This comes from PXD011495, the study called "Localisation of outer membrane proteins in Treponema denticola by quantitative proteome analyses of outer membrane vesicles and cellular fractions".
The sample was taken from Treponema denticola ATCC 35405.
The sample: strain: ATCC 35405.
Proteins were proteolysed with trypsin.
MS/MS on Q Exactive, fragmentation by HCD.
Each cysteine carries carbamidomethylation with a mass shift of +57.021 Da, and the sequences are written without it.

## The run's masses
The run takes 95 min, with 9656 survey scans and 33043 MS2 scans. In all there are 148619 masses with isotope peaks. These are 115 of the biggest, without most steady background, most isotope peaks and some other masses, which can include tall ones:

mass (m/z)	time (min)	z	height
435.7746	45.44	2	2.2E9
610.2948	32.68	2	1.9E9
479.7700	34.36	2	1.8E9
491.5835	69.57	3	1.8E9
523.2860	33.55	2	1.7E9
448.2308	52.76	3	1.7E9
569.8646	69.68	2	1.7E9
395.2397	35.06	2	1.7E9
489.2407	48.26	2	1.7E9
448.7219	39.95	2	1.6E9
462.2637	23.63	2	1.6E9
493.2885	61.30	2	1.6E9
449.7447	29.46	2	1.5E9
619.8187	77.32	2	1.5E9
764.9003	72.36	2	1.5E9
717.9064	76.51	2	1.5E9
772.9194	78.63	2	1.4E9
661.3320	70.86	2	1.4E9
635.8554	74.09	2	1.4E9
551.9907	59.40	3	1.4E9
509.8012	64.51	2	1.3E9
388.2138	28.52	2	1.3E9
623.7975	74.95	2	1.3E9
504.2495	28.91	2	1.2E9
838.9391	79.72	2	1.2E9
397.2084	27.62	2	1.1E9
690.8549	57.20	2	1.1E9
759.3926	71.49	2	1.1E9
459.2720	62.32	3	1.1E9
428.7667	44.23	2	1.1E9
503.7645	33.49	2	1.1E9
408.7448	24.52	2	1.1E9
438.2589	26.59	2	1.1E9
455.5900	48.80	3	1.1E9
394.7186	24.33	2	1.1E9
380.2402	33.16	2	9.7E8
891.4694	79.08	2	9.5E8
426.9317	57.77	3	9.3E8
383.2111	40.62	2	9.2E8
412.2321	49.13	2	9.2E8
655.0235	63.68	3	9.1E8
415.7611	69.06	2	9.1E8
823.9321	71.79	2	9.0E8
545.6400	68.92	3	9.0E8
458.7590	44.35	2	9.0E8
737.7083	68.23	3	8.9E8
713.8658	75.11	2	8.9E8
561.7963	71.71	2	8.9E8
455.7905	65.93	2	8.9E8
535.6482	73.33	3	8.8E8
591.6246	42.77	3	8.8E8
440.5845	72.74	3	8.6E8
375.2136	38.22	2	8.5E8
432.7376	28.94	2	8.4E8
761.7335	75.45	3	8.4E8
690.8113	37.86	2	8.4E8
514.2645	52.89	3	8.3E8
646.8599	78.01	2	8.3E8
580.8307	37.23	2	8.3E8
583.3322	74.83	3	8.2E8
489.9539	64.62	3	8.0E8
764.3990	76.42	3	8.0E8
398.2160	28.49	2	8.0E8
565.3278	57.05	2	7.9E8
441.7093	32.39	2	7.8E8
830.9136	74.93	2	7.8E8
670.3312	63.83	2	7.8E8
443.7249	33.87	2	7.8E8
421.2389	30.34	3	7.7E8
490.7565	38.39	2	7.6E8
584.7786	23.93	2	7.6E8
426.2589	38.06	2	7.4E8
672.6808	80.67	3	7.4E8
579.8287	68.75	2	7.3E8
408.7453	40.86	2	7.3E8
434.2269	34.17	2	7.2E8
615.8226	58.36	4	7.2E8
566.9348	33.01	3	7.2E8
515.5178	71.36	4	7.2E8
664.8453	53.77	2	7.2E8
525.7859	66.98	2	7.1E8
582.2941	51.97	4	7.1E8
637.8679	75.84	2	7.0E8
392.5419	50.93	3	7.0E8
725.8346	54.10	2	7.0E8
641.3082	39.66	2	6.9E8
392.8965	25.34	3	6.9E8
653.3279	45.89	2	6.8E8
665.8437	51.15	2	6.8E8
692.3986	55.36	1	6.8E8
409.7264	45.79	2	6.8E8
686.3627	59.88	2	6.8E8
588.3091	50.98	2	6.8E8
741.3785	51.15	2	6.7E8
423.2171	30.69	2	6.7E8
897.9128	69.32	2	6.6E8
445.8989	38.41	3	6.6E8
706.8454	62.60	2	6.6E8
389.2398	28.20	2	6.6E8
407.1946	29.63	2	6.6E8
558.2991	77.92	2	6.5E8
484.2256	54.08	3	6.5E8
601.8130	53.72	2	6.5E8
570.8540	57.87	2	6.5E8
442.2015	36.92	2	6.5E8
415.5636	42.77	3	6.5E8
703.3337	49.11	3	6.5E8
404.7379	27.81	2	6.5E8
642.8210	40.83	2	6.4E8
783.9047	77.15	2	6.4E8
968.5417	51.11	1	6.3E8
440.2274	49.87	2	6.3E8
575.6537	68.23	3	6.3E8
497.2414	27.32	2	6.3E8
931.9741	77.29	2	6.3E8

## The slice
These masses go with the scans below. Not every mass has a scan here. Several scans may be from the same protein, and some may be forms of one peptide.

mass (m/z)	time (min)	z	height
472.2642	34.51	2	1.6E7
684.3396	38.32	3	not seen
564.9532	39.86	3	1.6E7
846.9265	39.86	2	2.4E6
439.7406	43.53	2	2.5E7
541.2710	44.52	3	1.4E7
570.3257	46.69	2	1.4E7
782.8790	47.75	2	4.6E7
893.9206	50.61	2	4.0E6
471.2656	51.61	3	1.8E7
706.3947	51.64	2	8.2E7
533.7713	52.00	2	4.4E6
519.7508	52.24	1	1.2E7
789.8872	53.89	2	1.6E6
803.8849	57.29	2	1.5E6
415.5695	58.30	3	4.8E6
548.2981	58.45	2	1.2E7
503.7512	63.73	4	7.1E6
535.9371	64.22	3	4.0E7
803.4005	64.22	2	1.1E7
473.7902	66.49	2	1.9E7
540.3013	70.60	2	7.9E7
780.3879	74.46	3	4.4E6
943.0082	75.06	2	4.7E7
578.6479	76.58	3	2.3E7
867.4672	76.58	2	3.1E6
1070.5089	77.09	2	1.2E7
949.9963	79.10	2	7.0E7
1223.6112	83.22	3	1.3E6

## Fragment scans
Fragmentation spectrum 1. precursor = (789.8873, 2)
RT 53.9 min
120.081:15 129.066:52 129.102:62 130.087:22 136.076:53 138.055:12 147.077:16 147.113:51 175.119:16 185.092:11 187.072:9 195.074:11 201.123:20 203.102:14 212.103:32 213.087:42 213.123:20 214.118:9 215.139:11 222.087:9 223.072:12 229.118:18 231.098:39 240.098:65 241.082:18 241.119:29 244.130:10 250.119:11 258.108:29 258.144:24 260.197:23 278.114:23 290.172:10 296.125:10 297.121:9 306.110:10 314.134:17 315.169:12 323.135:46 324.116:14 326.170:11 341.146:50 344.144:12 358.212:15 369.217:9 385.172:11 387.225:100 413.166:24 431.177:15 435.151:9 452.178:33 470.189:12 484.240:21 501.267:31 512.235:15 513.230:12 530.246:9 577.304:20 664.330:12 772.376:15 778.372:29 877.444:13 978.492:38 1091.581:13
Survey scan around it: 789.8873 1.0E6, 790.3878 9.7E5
Call: EQTEITVNYNPE[Methyl]K, high, 90%
Source protein: Probable cytosol aminopeptidase (pepA, Q73QZ3)
Peaks accounted for: y1-H2O = 129.10; y1-NH3 = 130.09; imm(Y) = 136.08; y1 = 147.11; b2-H2O = 240.10; b2-NH3 = 241.08; b2 = 258.11; y2 = 290.17; int(TVN) = 315.17; b3-H2O = 341.15; y3-H2O = 369.22; y3 = 387.23; b4-H2O = 470.19; y4-NH3 = 484.24; y4 = 501.27; y5 = 664.33; y6 = 778.37; y7 = 877.44; y8 = 978.49; y9 = 1091.58

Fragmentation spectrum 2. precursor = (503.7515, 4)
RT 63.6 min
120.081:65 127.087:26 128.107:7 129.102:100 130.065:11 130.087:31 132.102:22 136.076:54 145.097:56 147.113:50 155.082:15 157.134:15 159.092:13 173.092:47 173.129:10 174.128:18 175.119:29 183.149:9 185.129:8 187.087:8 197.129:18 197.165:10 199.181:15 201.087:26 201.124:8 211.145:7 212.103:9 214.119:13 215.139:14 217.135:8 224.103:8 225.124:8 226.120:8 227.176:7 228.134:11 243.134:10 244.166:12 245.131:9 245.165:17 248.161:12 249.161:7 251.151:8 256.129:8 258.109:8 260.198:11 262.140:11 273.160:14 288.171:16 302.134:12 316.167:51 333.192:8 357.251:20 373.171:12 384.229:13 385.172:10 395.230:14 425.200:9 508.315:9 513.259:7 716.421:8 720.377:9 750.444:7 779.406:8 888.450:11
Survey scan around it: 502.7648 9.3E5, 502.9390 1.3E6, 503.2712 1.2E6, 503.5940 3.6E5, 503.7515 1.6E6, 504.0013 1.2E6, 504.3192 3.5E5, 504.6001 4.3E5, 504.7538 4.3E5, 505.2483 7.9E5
Call: TAEAIAEGMLHATYKYDK, high, 90%
Source protein: Probable cytosol aminopeptidase (pepA, Q73QZ3)
Peaks accounted for: y1-H2O = 129.10; y1-NH3 = 130.09; imm(Y) = 136.08; a2 = 145.10; y1 = 147.11; b2-H2O = 155.08; b2 = 173.09; int(AEG) = 258.11; y2 = 262.14; b3 = 302.13; b4 = 373.17; y3 = 425.20; y8 2+ = 513.26; y7 = 888.45

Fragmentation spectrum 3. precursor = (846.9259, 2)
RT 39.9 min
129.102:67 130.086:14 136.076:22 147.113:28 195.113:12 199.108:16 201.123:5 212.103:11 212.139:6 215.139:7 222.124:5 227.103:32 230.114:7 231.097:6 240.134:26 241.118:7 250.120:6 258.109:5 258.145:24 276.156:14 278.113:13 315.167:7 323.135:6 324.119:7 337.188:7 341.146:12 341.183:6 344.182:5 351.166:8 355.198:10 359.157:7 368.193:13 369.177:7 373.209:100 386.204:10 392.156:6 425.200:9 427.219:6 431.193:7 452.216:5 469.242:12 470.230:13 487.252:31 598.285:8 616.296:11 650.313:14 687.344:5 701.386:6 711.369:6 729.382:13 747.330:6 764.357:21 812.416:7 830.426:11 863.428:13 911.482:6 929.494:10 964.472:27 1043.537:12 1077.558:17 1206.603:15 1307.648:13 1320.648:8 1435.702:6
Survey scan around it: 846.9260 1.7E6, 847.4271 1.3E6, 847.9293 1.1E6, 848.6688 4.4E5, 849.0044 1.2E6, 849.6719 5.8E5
Call: KEQTEITVNYNPEK, very high, 98%
Source protein: Probable cytosol aminopeptidase (pepA, Q73QZ3)
Peaks accounted for: y1-H2O = 129.10; y1-NH3 = 130.09; imm(Y) = 136.08; y1 = 147.11; int(PE-CO) = 199.11; int(TV) = 201.12; int(NP) = 212.10; int(IT) = 215.14; int(PE) = 227.10; int(QT) = 230.11; int(TE) = 231.10; b2-H2O = 240.13; b2-NH3 = 241.12; int(NY-CO) = 250.12; int(EQ) = 258.11; b2 = 258.15; y2 = 276.16; int(NY) = 278.11; int(TVN) = 315.17; int(NPE-H2O) = 323.14; int(NPE) = 341.15; int(TEI) = 344.18; y3-H2O = 355.20; int(EQT) = 359.16; b3-H2O = 368.19; b3-NH3 = 369.18; y3 = 373.21; b3 = 386.20; int(NYN) = 392.16; b4-H2O = 469.24; b4 = 487.25; b5-H2O = 598.29; b5 = 616.30; y5 = 650.31; a6 = 701.39; b6-H2O = 711.37; b6 = 729.38; y6-NH3 = 747.33; y6 = 764.36; b7-H2O = 812.42; b7 = 830.43; y7 = 863.43; b8-H2O = 911.48; b8 = 929.49; y8 = 964.47; b9 = 1043.54; y9 = 1077.56; b10 = 1206.60; y11 = 1307.65; b11 = 1320.65; y12 = 1435.70

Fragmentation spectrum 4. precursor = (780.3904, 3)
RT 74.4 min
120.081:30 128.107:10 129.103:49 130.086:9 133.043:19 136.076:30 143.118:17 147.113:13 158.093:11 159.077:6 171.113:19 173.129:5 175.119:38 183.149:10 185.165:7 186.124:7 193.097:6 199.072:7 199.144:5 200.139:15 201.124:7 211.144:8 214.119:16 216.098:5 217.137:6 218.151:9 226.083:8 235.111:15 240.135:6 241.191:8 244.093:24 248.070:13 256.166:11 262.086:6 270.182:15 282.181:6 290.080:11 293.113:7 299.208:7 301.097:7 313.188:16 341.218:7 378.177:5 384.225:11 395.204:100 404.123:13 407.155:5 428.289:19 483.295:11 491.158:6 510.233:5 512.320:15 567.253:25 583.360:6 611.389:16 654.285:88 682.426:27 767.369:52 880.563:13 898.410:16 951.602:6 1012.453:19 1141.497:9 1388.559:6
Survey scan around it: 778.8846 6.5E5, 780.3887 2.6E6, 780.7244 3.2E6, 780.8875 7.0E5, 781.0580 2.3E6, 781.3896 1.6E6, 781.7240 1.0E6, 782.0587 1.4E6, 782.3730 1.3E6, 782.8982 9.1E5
Call: AKVNVVAVVASCENMISGDGYR, very high, 99%
Source protein: Probable cytosol aminopeptidase (pepA, Q73QZ3)
Peaks accounted for: imm(C(cam)) = 133.04; imm(Y) = 136.08; int(VA-CO) = 143.12; y1-NH3 = 158.09; int(AS) = 159.08; int(VA) = 171.11; int(IS-CO) = 173.13; y1 = 175.12; int(VN-CO) = 186.12; int(VV) = 199.14; b2 = 200.14; int(IS) = 201.12; int(VN) = 214.12; int(EN-CO) = 216.10; int(EN-H2O) = 226.08; int(EN) = 244.09; int(SC) = 248.07; int(CE-CO) = 262.09; int(VVA) = 270.18; b3-NH3 = 282.18; int(CE) = 290.08; b3 = 299.21; int(VNV) = 313.19; int(AVVA) = 341.22; y3-NH3 = 378.18; int(NVVA) = 384.23; y3 = 395.20; int(CEN) = 404.12; int(SCEN) = 491.16; y4 = 510.23; b5 = 512.32; y5 = 567.25; b6 = 611.39; y6 = 654.29; b7 = 682.43; y7 = 767.37; b9 = 880.56; y8 = 898.41; b10 = 951.60; y9 = 1012.45; y10 = 1141.50; y12 = 1388.56

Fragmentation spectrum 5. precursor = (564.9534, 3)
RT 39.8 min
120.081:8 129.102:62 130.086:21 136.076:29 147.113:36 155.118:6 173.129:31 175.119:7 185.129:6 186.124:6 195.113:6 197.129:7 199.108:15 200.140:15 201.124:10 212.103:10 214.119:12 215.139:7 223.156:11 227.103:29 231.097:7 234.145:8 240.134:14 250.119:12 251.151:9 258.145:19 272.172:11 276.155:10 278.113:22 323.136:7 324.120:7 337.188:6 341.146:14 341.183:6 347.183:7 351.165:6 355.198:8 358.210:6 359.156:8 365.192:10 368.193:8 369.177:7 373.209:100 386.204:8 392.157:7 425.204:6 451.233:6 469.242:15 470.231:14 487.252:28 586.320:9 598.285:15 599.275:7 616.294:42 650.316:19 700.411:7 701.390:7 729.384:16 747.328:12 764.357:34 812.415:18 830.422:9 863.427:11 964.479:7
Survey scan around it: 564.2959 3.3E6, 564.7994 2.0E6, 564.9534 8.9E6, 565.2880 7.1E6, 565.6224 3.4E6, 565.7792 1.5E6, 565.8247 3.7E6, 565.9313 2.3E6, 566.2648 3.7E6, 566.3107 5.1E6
The same neutral mass as scan 3, in a different charge state and at about the same time. The peaks in common include that scan's b7, y1, y2, y3, y5, y6, y7 and y8.
Call: KEQTEITVNYNPEK, very high, 99%
Source protein: Probable cytosol aminopeptidase (pepA, Q73QZ3)
Peaks accounted for: y1-H2O = 129.10; y1-NH3 = 130.09; imm(Y) = 136.08; y1 = 147.11; int(TV-CO) = 173.13; int(VN-CO) = 186.12; int(IT-H2O) = 197.13; int(PE-CO) = 199.11; int(TV) = 201.12; int(NP) = 212.10; int(VN) = 214.12; int(IT) = 215.14; int(PE) = 227.10; int(TE) = 231.10; b2-H2O = 240.13; int(NY-CO) = 250.12; b2 = 258.15; y2 = 276.16; int(NY) = 278.11; int(NPE-H2O) = 323.14; int(NPE) = 341.15; y3-H2O = 355.20; a3 = 358.21; int(EQT) = 359.16; b6 2+ = 365.19; b3-H2O = 368.19; b3-NH3 = 369.18; y3 = 373.21; b3 = 386.20; int(NYN) = 392.16; b4-H2O = 469.24; b4 = 487.25; b5-H2O = 598.29; b5 = 616.29; y5 = 650.32; b6 = 729.38; y6-NH3 = 747.33; y6 = 764.36; b7-H2O = 812.42; b7 = 830.42; y7 = 863.43; y8 = 964.48

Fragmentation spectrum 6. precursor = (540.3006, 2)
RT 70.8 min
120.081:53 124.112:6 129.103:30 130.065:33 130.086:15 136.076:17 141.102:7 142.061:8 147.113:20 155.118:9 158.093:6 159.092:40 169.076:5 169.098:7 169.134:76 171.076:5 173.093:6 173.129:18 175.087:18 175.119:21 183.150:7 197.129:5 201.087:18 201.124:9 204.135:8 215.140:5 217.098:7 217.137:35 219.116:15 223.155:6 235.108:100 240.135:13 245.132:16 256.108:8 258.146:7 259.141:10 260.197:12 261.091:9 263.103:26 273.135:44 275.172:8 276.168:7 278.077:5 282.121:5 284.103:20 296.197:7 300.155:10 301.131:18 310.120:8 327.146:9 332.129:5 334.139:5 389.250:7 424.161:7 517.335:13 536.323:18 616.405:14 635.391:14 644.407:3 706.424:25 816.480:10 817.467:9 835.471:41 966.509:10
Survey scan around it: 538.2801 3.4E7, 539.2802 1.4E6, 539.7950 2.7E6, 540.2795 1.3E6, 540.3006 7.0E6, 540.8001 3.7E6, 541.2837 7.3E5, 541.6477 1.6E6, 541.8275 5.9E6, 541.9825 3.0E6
Call: LMEAVFLTR, very high, 99%
Source protein: Probable cytosol aminopeptidase (pepA, Q73QZ3)
Peaks accounted for: imm(F) = 120.08; y1-NH3 = 158.09; y1 = 175.12; a2 = 217.14; b2 = 245.13; y2-NH3 = 259.14; y2 = 276.17; int(EAV) = 300.16; int(MEA) = 332.13; y3 = 389.25; y4 = 536.32; y5 = 635.39; y6 = 706.42; y7-H2O = 817.47; y7 = 835.47; y8 = 966.51

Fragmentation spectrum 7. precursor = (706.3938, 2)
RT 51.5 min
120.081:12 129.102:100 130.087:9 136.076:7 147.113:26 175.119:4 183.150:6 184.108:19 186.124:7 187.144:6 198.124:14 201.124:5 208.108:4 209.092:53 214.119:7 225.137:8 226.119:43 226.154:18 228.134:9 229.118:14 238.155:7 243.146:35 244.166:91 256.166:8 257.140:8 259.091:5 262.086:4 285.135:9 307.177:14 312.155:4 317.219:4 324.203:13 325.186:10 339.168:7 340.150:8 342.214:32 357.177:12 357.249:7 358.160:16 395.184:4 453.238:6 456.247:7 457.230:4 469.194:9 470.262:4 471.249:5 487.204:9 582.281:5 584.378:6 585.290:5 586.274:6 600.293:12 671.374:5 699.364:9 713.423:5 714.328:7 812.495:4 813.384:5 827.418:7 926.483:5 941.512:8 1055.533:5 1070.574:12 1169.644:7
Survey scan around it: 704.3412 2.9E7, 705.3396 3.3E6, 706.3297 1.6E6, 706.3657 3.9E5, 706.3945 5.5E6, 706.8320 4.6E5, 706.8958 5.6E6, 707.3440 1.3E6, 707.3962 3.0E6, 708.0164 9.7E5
Call: NKVEEVELNIPK, very high, 99%
Source protein: Probable cytosol aminopeptidase (pepA, Q73QZ3)
Peaks accounted for: y1-H2O = 129.10; y1-NH3 = 130.09; y1 = 147.11; int(VE-CO) = 201.12; b2-H2O = 225.14; b2-NH3 = 226.12; y2-H2O = 226.15; int(LN) = 228.13; int(VE) = 229.12; b2 = 243.15; y2 = 244.17; int(EE) = 259.09; b3-H2O = 324.20; b3-NH3 = 325.19; int(ELN-H2O) = 339.17; int(VEE-H2O) = 340.15; b3 = 342.21; int(ELN) = 357.18; y3 = 357.25; int(VEE) = 358.16; b4-H2O = 453.24; int(VELN) = 456.25; int(VEEV) = 457.23; int(ELNI) = 470.26; b4 = 471.25; int(EEVE) = 487.20; b5-H2O = 582.28; y5 = 584.38; b5 = 600.29; a6 = 671.37; b6 = 699.36; y6 = 713.42; y7 = 812.50; b8 = 941.51; b9 = 1055.53; y9 = 1070.57; y10 = 1169.64

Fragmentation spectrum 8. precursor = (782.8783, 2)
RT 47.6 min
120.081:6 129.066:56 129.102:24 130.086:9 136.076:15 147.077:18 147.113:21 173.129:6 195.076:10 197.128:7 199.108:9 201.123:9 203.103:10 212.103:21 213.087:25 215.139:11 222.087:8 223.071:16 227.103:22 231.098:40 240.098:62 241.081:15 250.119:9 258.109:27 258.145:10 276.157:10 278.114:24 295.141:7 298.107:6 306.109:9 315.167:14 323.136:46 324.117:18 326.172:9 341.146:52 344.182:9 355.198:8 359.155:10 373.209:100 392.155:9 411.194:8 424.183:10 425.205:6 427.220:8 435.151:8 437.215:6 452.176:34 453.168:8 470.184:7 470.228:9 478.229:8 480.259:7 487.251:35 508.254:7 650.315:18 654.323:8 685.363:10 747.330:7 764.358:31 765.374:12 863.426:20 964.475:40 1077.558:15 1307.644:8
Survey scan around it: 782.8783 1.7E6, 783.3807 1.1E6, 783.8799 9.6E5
Relative to scan 1, this peptide measures about 14.02 Da lighter. Recurring here: that scan's b2 and y1. Moved by the same mass: that scan's y2 to 276.16, y3 to 373.21, y4 to 487.25, y5 to 650.32, y6 to 764.36.
Call: EQTEITVNYNPEK, very high, 99%
Source protein: Probable cytosol aminopeptidase (pepA, Q73QZ3)
Peaks accounted for: y1-H2O = 129.10; y1-NH3 = 130.09; imm(Y) = 136.08; y1 = 147.11; int(TV-CO) = 173.13; int(IT-H2O) = 197.13; int(PE-CO) = 199.11; int(TV) = 201.12; int(TE-CO) = 203.10; int(NP) = 212.10; int(TE-H2O) = 213.09; int(IT) = 215.14; int(PE) = 227.10; int(TE) = 231.10; b2-H2O = 240.10; b2-NH3 = 241.08; int(NY-CO) = 250.12; b2 = 258.11; y2-H2O = 258.15; y2 = 276.16; int(NY) = 278.11; int(TVN) = 315.17; int(TEI-H2O) = 326.17; b3-H2O = 341.15; int(TEI) = 344.18; y3-H2O = 355.20; b3 = 359.16; y3 = 373.21; int(NYN) = 392.16; b4-H2O = 470.18; y4-NH3 = 470.23; int(TVNY) = 478.23; y4 = 487.25; y5 = 650.32; y11 2+ = 654.32; y6-NH3 = 747.33; y6 = 764.36; y7 = 863.43; y8 = 964.48; y9 = 1077.56; y11 = 1307.64

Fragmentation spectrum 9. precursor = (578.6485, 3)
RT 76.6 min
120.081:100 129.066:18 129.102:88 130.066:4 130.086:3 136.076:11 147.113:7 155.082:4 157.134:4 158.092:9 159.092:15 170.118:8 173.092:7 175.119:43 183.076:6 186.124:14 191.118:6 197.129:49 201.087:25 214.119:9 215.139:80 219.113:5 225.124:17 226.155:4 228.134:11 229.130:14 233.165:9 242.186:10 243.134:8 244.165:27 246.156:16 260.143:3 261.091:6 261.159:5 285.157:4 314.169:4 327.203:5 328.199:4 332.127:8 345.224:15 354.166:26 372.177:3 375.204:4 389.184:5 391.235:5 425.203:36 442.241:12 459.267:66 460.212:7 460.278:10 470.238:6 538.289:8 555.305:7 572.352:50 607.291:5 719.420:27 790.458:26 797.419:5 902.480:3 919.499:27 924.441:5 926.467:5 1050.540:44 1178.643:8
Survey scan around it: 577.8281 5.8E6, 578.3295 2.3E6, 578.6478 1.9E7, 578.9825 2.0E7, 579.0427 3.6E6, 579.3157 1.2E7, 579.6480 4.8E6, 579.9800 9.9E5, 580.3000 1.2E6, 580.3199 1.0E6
Call: EIEALKMEAFLNVAR, very high, 99%
Source protein: Probable cytosol aminopeptidase (pepA, Q73QZ3)
Peaks accounted for: imm(F) = 120.08; y1-NH3 = 158.09; int(EA-CO) = 173.09; y1 = 175.12; int(EA-H2O) = 183.08; int(NV-CO) = 186.12; int(AF-CO) = 191.12; int(EA) = 201.09; int(NV) = 214.12; a2 = 215.14; int(AF) = 219.11; b2-H2O = 225.12; int(LN) = 228.13; y2-NH3 = 229.13; int(FL-CO) = 233.17; int(LK) = 242.19; b2 = 243.13; y2 = 246.16; int(KM) = 260.14; int(ME) = 261.09; int(FL) = 261.16; int(NVA) = 285.16; int(IEA) = 314.17; int(LNV) = 327.20; y3-NH3 = 328.20; int(MEA) = 332.13; y3 = 345.22; b3-H2O = 354.17; b3 = 372.18; int(FLN) = 375.20; int(KME) = 389.18; b4-H2O = 425.20; y4-NH3 = 442.24; y4 = 459.27; b5-H2O = 538.29; y5 = 572.35; y6 = 719.42; y7 = 790.46; b7-H2O = 797.42; y8-NH3 = 902.48; y8 = 919.50; b8-H2O = 926.47; y9 = 1050.54; y10 = 1178.64

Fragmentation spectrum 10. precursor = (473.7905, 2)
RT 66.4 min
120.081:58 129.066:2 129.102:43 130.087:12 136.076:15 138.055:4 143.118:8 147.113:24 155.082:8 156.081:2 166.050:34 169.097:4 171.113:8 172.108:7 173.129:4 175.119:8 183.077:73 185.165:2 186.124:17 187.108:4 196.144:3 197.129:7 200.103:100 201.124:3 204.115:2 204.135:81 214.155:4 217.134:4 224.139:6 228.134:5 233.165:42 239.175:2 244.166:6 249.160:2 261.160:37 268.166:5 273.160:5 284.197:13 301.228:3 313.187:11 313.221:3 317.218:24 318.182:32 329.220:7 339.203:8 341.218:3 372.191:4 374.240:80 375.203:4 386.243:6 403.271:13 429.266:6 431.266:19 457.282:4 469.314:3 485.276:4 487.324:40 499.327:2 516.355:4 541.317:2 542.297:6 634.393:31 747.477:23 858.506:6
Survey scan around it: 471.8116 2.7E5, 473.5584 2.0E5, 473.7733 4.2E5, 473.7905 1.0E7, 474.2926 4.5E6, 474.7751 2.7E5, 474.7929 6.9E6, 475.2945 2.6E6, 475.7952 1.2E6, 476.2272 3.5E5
Call: AQLFIGLGK, very high, 99%
Source protein: Probable cytosol aminopeptidase (pepA, Q73QZ3)
Peaks accounted for: imm(F) = 120.08; y1-H2O = 129.10; y1-NH3 = 130.09; int(IG-CO) = 143.12; y1 = 147.11; int(IG) = 171.11; a2 = 172.11; b2-NH3 = 183.08; y2-H2O = 186.12; y2-NH3 = 187.11; b2 = 200.10; y2 = 204.14; int(GLG) = 228.13; int(LF-CO) = 233.17; y5 2+ = 244.17; int(LF) = 261.16; int(IGL) = 284.20; b3 = 313.19; y3 = 317.22; int(FIG) = 318.18; int(IGLG) = 341.22; y4 = 374.24; int(LFIG) = 431.27; y5 = 487.32; y6 = 634.39; y7 = 747.48; y8-NH3 = 858.51

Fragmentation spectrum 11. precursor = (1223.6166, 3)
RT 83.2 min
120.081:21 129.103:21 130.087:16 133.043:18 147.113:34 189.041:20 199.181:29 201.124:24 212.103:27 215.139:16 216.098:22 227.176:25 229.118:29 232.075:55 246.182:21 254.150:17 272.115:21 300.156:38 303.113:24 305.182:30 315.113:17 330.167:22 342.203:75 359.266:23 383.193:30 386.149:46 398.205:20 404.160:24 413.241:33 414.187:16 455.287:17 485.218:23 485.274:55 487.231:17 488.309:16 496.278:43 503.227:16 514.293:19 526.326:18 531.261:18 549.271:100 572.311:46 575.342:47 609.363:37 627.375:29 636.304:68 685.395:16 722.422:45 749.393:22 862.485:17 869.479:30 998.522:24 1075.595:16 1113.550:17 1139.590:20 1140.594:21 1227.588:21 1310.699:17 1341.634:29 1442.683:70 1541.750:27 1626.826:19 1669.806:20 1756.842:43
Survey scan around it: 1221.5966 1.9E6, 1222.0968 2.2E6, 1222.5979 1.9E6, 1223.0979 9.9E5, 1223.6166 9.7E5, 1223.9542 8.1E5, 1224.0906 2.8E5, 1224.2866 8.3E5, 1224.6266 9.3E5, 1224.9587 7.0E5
Call: LIDLATLTGACVSALGEQVSGAVTNNDEFFSELVK, very high, 99%
Source protein: Probable cytosol aminopeptidase (pepA, Q73QZ3)
Peaks accounted for: imm(F) = 120.08; y1-H2O = 129.10; y1-NH3 = 130.09; imm(C(cam)) = 133.04; y1 = 147.11; a2 = 199.18; int(SGA) = 216.10; b2 = 227.18; y2 = 246.18; int(DLA) = 300.16; int(SEL) = 330.17; b3 = 342.20; y3 = 359.27; int(IDLA) = 413.24; b4 = 455.29; y4 = 488.31; b5 = 526.33; y5 = 575.34; b6-H2O = 609.36; b6 = 627.38; y7 = 869.48; y8 = 998.52; y9 = 1113.55; y10 = 1227.59; y11 = 1341.63; y12 = 1442.68; y13 = 1541.75; y15 = 1669.81; y16 = 1756.84

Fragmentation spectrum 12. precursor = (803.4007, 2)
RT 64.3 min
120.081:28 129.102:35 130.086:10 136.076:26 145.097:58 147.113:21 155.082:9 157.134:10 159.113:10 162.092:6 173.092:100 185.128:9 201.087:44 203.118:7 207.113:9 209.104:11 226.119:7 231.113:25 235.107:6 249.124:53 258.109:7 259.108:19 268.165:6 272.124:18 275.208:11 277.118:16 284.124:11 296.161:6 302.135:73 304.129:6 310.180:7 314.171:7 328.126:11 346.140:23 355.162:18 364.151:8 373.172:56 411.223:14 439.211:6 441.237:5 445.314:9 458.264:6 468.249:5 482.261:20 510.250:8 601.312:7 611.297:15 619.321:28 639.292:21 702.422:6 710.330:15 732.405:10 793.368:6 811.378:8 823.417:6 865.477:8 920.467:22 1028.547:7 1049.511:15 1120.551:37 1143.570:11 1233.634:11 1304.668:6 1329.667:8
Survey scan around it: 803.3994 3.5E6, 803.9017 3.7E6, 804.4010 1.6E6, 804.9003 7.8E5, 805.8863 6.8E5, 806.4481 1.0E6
Relative to scan 2, this peptide measures about 406.19 Da lighter. Recurring here: that scan's b2, b3, b4 and y1. Shifted by that mass: that scan's y7 to 482.26 (y4 here).
Call: TAEAIAEGMLHATYK, very high, 99%
Source protein: Probable cytosol aminopeptidase (pepA, Q73QZ3)
Peaks accounted for: y1-H2O = 129.10; y1-NH3 = 130.09; imm(Y) = 136.08; a2 = 145.10; y1 = 147.11; b2-H2O = 155.08; int(AI-CO) = 157.13; b2 = 173.09; int(AI) = 185.13; int(AE) = 201.09; int(HA) = 209.10; int(AEG) = 258.11; int(AEA) = 272.12; b3-H2O = 284.12; int(EAI-H2O) = 296.16; b3 = 302.14; y2 = 310.18; int(EAI) = 314.17; b4-H2O = 355.16; b4 = 373.17; y3 = 411.22; int(GMLH) = 439.21; b5-H2O = 468.25; y4 = 482.26; y5-H2O = 601.31; y5 = 619.32; y6 = 732.41; y8 = 920.47; y9 = 1049.51; y10 = 1120.55; y11 = 1233.63; y12 = 1304.67

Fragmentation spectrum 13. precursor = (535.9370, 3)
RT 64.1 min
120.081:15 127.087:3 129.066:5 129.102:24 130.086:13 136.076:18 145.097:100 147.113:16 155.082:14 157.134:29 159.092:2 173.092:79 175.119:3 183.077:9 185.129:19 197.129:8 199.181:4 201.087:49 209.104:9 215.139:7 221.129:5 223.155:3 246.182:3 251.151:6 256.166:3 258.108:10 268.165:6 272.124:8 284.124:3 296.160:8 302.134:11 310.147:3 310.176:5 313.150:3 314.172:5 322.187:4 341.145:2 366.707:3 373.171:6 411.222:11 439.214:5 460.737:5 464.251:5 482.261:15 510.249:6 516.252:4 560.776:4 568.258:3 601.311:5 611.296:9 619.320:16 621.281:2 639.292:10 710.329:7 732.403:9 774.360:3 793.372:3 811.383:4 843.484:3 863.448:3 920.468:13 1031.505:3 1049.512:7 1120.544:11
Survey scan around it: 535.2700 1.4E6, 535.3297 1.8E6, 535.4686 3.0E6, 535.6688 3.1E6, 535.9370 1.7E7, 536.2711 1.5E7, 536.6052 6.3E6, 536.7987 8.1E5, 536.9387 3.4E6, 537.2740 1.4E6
The same neutral mass as scan 12, in a different charge state and at about the same time. The peaks in common include scan 12's y2, y3, y4, y5, y6, y8, y9 and y10.
Call: TAEAIAEGMLHATYK, very high, 99%
Source protein: Probable cytosol aminopeptidase (pepA, Q73QZ3)
Peaks accounted for: y1-H2O = 129.10; y1-NH3 = 130.09; imm(Y) = 136.08; a2 = 145.10; y1 = 147.11; b2-H2O = 155.08; int(AI-CO) = 157.13; b2 = 173.09; int(AE-H2O) = 183.08; int(AI) = 185.13; int(AE) = 201.09; int(HA) = 209.10; int(LH-CO) = 223.16; int(LH) = 251.15; int(AIA) = 256.17; int(AEG) = 258.11; int(AEA) = 272.12; b3-H2O = 284.12; int(EAI-H2O) = 296.16; b3 = 302.13; y2 = 310.18; int(EAI) = 314.17; int(LHA) = 322.19; y6 2+ = 366.71; b4 = 373.17; y3 = 411.22; int(GMLH) = 439.21; y8 2+ = 460.74; y4-H2O = 464.25; y4 = 482.26; y9-H2O 2+ = 516.25; y10 2+ = 560.78; y5-H2O = 601.31; y5 = 619.32; y6 = 732.40; y7 = 863.45; y8 = 920.47; y9-H2O = 1031.51; y9 = 1049.51; y10 = 1120.54

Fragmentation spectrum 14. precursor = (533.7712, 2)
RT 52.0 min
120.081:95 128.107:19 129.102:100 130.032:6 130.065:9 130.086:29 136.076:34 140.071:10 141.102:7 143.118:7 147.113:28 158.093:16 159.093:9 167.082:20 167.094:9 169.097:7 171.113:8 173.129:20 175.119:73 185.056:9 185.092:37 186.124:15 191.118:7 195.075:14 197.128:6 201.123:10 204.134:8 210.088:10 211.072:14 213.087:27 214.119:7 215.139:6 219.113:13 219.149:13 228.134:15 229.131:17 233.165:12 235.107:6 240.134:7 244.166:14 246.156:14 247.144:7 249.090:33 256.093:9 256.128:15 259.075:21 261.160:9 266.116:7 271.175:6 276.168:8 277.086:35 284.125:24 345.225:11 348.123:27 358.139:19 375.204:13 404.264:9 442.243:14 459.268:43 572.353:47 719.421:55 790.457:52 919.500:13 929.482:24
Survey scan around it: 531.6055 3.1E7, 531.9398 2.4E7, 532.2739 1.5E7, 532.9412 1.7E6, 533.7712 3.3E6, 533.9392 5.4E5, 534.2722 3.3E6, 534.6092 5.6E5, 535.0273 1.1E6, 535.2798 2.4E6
Compared with scan 9, the neutral mass is about 667.40 Da lighter. The peaks in common include scan 9's y1, y2, y3, y4, y5, y6, y7 and y8.
Call: M[Oxidation]EAFLNVAR, very high, 99%
Source protein: Probable cytosol aminopeptidase (pepA, Q73QZ3)
Peaks accounted for: imm(F) = 120.08; int(VA-CO) = 143.12; y1-NH3 = 158.09; int(VA) = 171.11; y1 = 175.12; int(NV-CO) = 186.12; int(AF-CO) = 191.12; b2-CH4SO = 213.09; int(NV) = 214.12; int(AF) = 219.11; int(LN) = 228.13; y2-NH3 = 229.13; int(FL-CO) = 233.17; y2 = 246.16; a2 = 249.09; b2-H2O = 259.08; int(FL) = 261.16; b2 = 277.09; b3-CH4SO = 284.13; y3 = 345.23; b3 = 348.12; int(FLN) = 375.20; y4-NH3 = 442.24; y4 = 459.27; y5 = 572.35; y6 = 719.42; y7 = 790.46; y8 = 919.50

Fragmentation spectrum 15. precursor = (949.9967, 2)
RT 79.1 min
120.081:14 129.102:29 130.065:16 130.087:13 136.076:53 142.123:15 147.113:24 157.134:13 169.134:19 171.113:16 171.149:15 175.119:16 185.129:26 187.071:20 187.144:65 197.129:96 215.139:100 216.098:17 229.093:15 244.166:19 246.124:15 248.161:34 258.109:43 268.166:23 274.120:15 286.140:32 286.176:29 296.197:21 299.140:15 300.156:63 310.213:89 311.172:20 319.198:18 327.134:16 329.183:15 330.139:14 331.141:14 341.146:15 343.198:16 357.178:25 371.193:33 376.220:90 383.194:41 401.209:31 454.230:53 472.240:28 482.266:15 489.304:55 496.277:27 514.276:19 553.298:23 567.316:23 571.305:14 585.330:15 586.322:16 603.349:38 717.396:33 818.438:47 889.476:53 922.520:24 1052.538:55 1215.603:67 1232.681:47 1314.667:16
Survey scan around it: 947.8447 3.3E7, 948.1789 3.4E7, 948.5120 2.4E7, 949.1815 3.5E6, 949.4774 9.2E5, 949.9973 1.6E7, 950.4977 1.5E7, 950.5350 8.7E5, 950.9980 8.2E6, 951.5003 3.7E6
Call: LTLADAVYYATNNLGATK, very high, 99%
Source protein: Probable cytosol aminopeptidase (pepA, Q73QZ3)
Peaks accounted for: y1-H2O = 129.10; y1-NH3 = 130.09; imm(Y) = 136.08; y1 = 147.11; int(LA-CO) = 157.13; int(AV) = 171.11; int(LA) = 185.13; int(AD) = 187.07; a2 = 187.14; b2-H2O = 197.13; b2 = 215.14; int(TN) = 216.10; int(NN) = 229.09; y2 = 248.16; int(ADA) = 258.11; int(TLA-H2O) = 268.17; int(DAV) = 286.14; int(TLA) = 286.18; int(YY-CO) = 299.14; int(LAD) = 300.16; b3-H2O = 310.21; y3 = 319.20; int(YY) = 327.13; int(TNN) = 330.14; int(LGAT) = 343.20; int(ADAV) = 357.18; int(LADA) = 371.19; y4 = 376.22; y5 = 489.30; b5-H2O = 496.28; b6-H2O = 567.32; b6 = 585.33; y6-NH3 = 586.32; y6 = 603.35; y7 = 717.40; y8 = 818.44; y9 = 889.48; y10 = 1052.54; y11 = 1215.60; y12 = 1314.67

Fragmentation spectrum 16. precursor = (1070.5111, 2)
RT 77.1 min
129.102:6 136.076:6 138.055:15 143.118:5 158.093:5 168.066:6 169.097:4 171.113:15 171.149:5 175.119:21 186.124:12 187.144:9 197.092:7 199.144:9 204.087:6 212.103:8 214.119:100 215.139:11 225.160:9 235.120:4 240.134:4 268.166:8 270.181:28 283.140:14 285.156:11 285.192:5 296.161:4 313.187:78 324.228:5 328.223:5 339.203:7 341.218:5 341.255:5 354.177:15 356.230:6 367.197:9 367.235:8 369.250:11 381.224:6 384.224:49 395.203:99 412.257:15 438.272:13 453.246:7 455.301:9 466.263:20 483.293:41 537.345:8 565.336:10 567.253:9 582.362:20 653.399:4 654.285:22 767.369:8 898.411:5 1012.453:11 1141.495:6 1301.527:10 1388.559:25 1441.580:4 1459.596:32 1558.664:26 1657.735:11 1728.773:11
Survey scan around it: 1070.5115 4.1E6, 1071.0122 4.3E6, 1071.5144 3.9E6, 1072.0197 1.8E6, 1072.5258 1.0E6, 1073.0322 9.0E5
Against scan 4, this peptide measures about 199.14 Da lighter. Recurring here: scan 4's y3, y5, y6, y7, y8, y9, y10 and y12. Moved by the same mass: scan 4's b5 to 313.19 (b3 here), b6 to 412.26 (b4 here), b7 to 483.29 (b5 here).
Call: VNVVAVVASCENMISGDGYR, very high, 99%
Source protein: Probable cytosol aminopeptidase (pepA, Q73QZ3)
Peaks accounted for: imm(Y) = 136.08; int(VA-CO) = 143.12; y1-NH3 = 158.09; int(VA) = 171.11; int(VV-CO) = 171.15; y1 = 175.12; a2 = 186.12; b2-NH3 = 197.09; int(VV) = 199.14; b2 = 214.12; int(VVA) = 270.18; a3 = 285.19; b3-NH3 = 296.16; b3 = 313.19; int(AVVA) = 341.22; int(VVAV) = 369.25; int(NVVA) = 384.22; y3 = 395.20; b4 = 412.26; a5 = 455.30; b5-NH3 = 466.26; b5 = 483.29; b6-NH3 = 565.34; y5 = 567.25; b6 = 582.36; y6 = 654.29; y7 = 767.37; y8 = 898.41; y9 = 1012.45; y10 = 1141.50; y11 = 1301.53; y12 = 1388.56; y13-H2O = 1441.58; y13 = 1459.60; y14 = 1558.66; y15 = 1657.74; y16 = 1728.77

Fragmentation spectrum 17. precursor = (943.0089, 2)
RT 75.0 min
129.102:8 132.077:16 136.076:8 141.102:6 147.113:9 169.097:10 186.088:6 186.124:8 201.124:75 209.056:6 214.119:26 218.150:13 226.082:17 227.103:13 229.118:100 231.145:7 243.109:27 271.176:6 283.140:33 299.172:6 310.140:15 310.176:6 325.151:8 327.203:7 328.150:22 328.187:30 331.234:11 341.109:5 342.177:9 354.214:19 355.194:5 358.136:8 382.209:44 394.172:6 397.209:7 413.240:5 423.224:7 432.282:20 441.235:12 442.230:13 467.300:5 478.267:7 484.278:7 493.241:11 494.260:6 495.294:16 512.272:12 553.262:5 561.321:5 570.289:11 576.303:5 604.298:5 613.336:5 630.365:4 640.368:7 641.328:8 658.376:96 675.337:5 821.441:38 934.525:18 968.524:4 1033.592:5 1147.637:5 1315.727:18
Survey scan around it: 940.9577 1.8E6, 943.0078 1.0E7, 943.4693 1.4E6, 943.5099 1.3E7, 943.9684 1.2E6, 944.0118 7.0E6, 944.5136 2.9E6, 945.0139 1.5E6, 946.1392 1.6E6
Call: DLVNQPANVIYPETLAK, very high, 99%
Source protein: Probable cytosol aminopeptidase (pepA, Q73QZ3)
Peaks accounted for: y1-H2O = 129.10; imm(Y) = 136.08; int(PA-CO) = 141.10; y1 = 147.11; int(PA) = 169.10; int(AN) = 186.09; int(VN-CO) = 186.12; a2 = 201.12; int(VN) = 214.12; y2 = 218.15; int(PE) = 227.10; b2 = 229.12; int(NQ) = 243.11; int(PAN) = 283.14; int(PET-H2O) = 310.14; b3-H2O = 310.18; int(LVN) = 327.20; int(PET) = 328.15; b3 = 328.19; y3 = 331.23; int(VNQ) = 342.18; int(PANV) = 382.21; y4 = 432.28; int(PETL) = 441.24; b4 = 442.23; int(PANVI) = 495.29; int(PETLA) = 512.27; b5-NH3 = 553.26; y5 = 561.32; b5 = 570.29; y6-H2O = 640.37; y6 = 658.38; y7 = 821.44; y8 = 934.53; y9 = 1033.59; y10 = 1147.64; y12 = 1315.73

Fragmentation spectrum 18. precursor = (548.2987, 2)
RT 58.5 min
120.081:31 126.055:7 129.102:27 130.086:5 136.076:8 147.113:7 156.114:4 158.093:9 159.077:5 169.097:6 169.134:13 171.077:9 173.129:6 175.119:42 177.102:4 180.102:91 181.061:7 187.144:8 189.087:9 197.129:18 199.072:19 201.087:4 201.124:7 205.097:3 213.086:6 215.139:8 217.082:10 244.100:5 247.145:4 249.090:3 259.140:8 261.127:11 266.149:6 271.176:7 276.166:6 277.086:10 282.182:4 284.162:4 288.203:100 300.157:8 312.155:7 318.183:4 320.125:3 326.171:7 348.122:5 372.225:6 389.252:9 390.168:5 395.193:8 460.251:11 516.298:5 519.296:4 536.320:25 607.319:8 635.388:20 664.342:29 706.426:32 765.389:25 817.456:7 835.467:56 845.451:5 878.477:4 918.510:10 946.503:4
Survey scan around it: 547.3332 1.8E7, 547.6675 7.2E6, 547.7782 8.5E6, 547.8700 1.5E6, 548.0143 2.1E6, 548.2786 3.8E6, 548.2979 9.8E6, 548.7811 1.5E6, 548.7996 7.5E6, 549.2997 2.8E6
Against scan 6, the neutral mass is about 16.00 Da heavier. Shared peaks include scan 6's y1, y2, y3, y4, y5, y6 and y7. Moved by the same mass: scan 6's b2 to 261.13.
Call: LM[Oxidation]EAVFLTR, very high, 99%
Source protein: Probable cytosol aminopeptidase (pepA, Q73QZ3)
Peaks accounted for: imm(F) = 120.08; y1-NH3 = 158.09; y1 = 175.12; b2-CH4SO = 197.13; y2-NH3 = 259.14; b2 = 261.13; y2 = 276.17; int(EAV) = 300.16; int(AVF) = 318.18; b3-CH4SO = 326.17; int(M[Oxidation]EA) = 348.12; y3-NH3 = 372.23; y3 = 389.25; b3 = 390.17; parent-CH4SO 2+ = 516.30; y4-NH3 = 519.30; y4 = 536.32; y5 = 635.39; y6 = 706.43; y7-H2O = 817.46; y7 = 835.47; y8-CH4SO = 918.51

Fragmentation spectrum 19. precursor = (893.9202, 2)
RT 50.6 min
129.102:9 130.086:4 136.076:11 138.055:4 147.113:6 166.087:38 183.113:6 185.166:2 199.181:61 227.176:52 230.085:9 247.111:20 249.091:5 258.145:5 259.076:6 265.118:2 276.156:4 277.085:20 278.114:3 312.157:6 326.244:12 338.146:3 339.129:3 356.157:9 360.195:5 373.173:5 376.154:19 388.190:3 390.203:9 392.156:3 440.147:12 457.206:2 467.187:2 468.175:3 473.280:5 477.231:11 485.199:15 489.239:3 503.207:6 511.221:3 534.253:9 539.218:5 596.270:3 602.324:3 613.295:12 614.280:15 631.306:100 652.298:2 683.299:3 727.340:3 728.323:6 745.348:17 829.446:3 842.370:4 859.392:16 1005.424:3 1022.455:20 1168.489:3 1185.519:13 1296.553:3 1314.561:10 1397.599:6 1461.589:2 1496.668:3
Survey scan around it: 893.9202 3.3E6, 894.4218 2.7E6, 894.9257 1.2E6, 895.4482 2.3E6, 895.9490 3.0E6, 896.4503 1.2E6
Call: LIVM[Oxidation]EYYNNPGSNEK, very high, 99%
Source protein: Probable cytosol aminopeptidase (pepA, Q73QZ3)
Peaks accounted for: y1-H2O = 129.10; y1-NH3 = 130.09; imm(Y) = 136.08; y1 = 147.11; a2 = 199.18; b2 = 227.18; int(VM[Oxidation]) = 247.11; int(M[Oxidation]E-CO) = 249.09; y2-H2O = 258.15; int(M[Oxidation]E-H2O) = 259.08; y2 = 276.16; int(M[Oxidation]E) = 277.09; int(YN) = 278.11; b3 = 326.24; int(NPGS) = 356.16; int(IVM[Oxidation]) = 360.20; int(VM[Oxidation]E) = 376.15; y3 = 390.20; int(YNN) = 392.16; int(M[Oxidation]EY) = 440.15; b4 = 473.28; y4 = 477.23; int(PGSNE) = 485.20; int(IVM[Oxidation]E) = 489.24; y5 = 534.25; int(VM[Oxidation]EY) = 539.22; b5 = 602.32; y6-H2O = 613.30; y6-NH3 = 614.28; y6 = 631.31; y7-H2O = 727.34; y7-NH3 = 728.32; y7 = 745.35; y8-NH3 = 842.37; y8 = 859.39; y9-NH3 = 1005.42; y9 = 1022.46; y10-NH3 = 1168.49; y10 = 1185.52; y11-H2O = 1296.55; y11 = 1314.56; y12-CH4SO = 1397.60; y12 = 1461.59; y13-CH4SO = 1496.67

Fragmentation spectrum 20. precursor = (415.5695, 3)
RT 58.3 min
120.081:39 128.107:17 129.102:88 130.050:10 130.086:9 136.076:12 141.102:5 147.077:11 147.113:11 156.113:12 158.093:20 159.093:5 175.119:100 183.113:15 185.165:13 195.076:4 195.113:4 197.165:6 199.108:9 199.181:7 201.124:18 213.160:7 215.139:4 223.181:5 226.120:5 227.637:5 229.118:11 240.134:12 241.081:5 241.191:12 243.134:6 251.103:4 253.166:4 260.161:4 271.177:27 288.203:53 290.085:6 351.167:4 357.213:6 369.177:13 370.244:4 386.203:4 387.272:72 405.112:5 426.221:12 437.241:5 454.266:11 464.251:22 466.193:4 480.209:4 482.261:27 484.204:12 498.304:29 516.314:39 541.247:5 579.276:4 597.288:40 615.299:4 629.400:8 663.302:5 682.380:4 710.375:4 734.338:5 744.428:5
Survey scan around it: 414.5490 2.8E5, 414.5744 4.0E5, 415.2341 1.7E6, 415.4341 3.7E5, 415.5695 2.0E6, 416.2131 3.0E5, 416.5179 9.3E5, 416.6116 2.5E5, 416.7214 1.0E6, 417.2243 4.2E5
Call: EEKIDLEVLR via the M+1 peak, very high, 99%
Source protein: Probable cytosol aminopeptidase (pepA, Q73QZ3)
Peaks accounted for: y1-NH3 = 158.09; y1 = 175.12; int(VL-CO) = 185.17; int(ID-CO) = 201.12; int(VL) = 213.16; int(LE-CO) = 215.14; int(ID) = 229.12; b2-H2O = 241.08; int(LE) = 243.13; y2-NH3 = 271.18; y2 = 288.20; int(KID) = 357.21; b3-H2O = 369.18; y3-NH3 = 370.24; y3 = 387.27; b4-H2O = 482.26; y4-H2O = 498.30; y4 = 516.31; b5-H2O = 597.29; b5 = 615.30; y5 = 629.40; b6-H2O = 710.38; y6 = 744.43

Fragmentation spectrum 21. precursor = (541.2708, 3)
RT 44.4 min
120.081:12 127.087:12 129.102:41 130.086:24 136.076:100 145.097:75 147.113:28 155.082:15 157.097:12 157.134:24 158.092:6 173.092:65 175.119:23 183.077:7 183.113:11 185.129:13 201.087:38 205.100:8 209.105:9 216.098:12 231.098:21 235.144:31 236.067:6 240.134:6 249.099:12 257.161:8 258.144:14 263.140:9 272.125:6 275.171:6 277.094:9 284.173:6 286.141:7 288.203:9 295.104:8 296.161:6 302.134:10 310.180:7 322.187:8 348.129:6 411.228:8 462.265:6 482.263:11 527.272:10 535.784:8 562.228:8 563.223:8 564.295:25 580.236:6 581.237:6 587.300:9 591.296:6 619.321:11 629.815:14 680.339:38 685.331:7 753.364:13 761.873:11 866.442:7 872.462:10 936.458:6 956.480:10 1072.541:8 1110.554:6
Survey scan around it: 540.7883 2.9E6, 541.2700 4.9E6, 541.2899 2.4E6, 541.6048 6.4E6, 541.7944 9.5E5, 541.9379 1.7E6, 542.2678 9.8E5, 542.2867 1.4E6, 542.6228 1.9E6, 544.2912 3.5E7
Relative to scan 13, the neutral mass is about 16.00 Da heavier. Recurring here: that scan's b2, b3, y1, y2, y3, y4 and y5. Shifted by that mass: that scan's y8 to 936.46.
Call: TAEAIAEGM[Oxidation]LHATYK, high, 95%
Source protein: Probable cytosol aminopeptidase (pepA, Q73QZ3)
Peaks accounted for: y1-H2O = 129.10; y1-NH3 = 130.09; imm(Y) = 136.08; a2 = 145.10; y1 = 147.11; b2-H2O = 155.08; b2 = 173.09; int(AEA) = 272.13; b3 = 302.13; y2 = 310.18; int(LHA) = 322.19; y3 = 411.23; y4 = 482.26; y5 = 619.32; y8-CH4SO = 872.46; y8 = 936.46; y10-CH4SO = 1072.54

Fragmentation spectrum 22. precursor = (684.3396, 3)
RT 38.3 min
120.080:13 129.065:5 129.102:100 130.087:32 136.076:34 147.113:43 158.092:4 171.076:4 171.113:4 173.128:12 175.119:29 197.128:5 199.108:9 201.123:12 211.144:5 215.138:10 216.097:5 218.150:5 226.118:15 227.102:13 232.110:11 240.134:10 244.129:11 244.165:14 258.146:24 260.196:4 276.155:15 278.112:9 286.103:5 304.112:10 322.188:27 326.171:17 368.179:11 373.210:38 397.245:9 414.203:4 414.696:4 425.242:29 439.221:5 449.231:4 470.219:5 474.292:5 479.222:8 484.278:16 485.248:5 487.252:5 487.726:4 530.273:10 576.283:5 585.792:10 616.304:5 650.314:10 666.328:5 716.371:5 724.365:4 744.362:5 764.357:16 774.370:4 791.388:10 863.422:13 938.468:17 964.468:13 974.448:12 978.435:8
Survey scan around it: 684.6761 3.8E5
Relative to scan 5, the neutral mass is about 358.16 Da heavier. The peaks in common include scan 5's y1, y2, y3, y5, y6, y7 and y8. Shifted by that mass: scan 5's b2 to 616.30 (b5 here), b3 to 744.36 (b6 here), b5 to 974.45 (b8 here).
Call: SDRKEQTEITVNYNPEK, very high, 99%
Source protein: Probable cytosol aminopeptidase (pepA, Q73QZ3)
Peaks accounted for: y1-H2O = 129.10; y1-NH3 = 130.09; imm(Y) = 136.08; y1 = 147.11; y4 2+ = 244.13; y2-H2O = 258.15; y2 = 276.16; y3 = 373.21; b7-H2O 2+ = 414.20; b7-NH3 2+ = 414.70; y4-NH3 = 470.22; b8-NH3 2+ = 479.22; y4 = 487.25; b8 2+ = 487.73; y9-H2O 2+ = 530.27; b10-H2O 2+ = 585.79; b5 = 616.30; y5 = 650.31; a6 = 716.37; b6 = 744.36; y6 = 764.36; b13-NH3 2+ = 774.37; y7 = 863.42; y8 = 964.47; b8 = 974.45

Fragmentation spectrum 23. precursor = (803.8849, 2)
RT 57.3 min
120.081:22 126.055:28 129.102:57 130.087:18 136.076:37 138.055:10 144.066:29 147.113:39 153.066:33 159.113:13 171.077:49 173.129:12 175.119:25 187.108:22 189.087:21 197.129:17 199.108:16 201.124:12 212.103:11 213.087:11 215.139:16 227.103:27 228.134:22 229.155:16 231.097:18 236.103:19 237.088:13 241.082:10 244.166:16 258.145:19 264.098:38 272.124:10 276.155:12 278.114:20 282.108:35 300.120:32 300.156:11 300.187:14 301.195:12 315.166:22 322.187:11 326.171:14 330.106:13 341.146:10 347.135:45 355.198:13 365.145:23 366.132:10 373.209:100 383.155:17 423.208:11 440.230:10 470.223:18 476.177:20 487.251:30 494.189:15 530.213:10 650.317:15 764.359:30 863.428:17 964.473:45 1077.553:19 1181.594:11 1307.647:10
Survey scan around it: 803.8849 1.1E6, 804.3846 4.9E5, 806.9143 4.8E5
Compared with scan 8, this peptide measures about 42.01 Da heavier. Recurring here: scan 8's y3, y4, y5, y6, y7, y8, y9 and y11. Shifted by that mass: scan 8's b2 to 300.12.
Call: [Acetyl]-EQTEITVNYNPEK, high, 85%; alternatively none of these, very low, 15%
Source protein: Probable cytosol aminopeptidase (pepA, Q73QZ3)
Peaks accounted for: y1-H2O = 129.10; y1-NH3 = 130.09; imm(Y) = 136.08; a1 = 144.07; y1 = 147.11; int(TV-CO) = 173.13; int(IT-H2O) = 197.13; int(PE-CO) = 199.11; int(TV) = 201.12; int(NP) = 212.10; int(TE-H2O) = 213.09; int(IT) = 215.14; int(PE) = 227.10; int(TE) = 231.10; y2-H2O = 258.15; a2 = 272.12; y2 = 276.16; int(NY) = 278.11; b2-H2O = 282.11; b2 = 300.12; int(TVN) = 315.17; int(NPE) = 341.15; y3-H2O = 355.20; y3 = 373.21; b3-H2O = 383.16; y7-H2O 2+ = 423.21; y4-NH3 = 470.22; y4 = 487.25; b4 = 530.21; y5 = 650.32; y6 = 764.36; y7 = 863.43; y8 = 964.47; y9 = 1077.55; y11 = 1307.65

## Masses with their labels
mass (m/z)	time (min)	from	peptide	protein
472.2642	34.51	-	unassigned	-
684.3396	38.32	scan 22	SDRKEQTEITVNYNPEK	pepA
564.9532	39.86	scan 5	KEQTEITVNYNPEK	pepA
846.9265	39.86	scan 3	KEQTEITVNYNPEK	pepA
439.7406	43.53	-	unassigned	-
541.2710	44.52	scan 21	TAEAIAEGM[Oxidation]LHATYK	pepA
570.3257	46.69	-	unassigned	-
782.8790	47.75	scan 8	EQTEITVNYNPEK	pepA
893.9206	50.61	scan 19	LIVM[Oxidation]EYYNNPGSNEK	pepA
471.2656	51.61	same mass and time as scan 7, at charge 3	NKVEEVELNIPK	pepA
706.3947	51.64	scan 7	NKVEEVELNIPK	pepA
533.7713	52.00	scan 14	M[Oxidation]EAFLNVAR	pepA
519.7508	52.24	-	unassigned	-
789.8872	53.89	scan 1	EQTEITVNYNPE[Methyl]K	pepA
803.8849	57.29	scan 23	[Acetyl]-EQTEITVNYNPEK	pepA
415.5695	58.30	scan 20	EEKIDLEVLR via the M+1 peak	pepA
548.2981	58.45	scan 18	LM[Oxidation]EAVFLTR	pepA
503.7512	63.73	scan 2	TAEAIAEGMLHATYKYDK	pepA
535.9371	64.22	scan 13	TAEAIAEGMLHATYK	pepA
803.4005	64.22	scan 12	TAEAIAEGMLHATYK	pepA
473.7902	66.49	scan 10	AQLFIGLGK	pepA
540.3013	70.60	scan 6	LMEAVFLTR	pepA
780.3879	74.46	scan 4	AKVNVVAVVASCENMISGDGYR	pepA
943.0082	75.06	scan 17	DLVNQPANVIYPETLAK	pepA
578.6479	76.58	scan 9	EIEALKMEAFLNVAR	pepA
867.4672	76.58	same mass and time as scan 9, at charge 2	EIEALKMEAFLNVAR	pepA
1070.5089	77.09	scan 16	VNVVAVVASCENMISGDGYR	pepA
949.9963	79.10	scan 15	LTLADAVYYATNNLGATK	pepA
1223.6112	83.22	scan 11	LIDLATLTGACVSALGEQVSGAVTNNDEFFSELVK	pepA

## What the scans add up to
- Scans 1, 2, 3, 4, 5, 6, 7, 8, 9, 10, 11, 12, 13, 14, 15, 16, 17, 18, 19, 20, 21, 22 and 23: 17 peptides of Probable cytosol aminopeptidase (pepA, Q73QZ3). These scans cover residues 52-70, 83-94, 103-120, 123-139, 155-180, 200-214, 222-236, 284-305 and 329-381 of its 476 residues.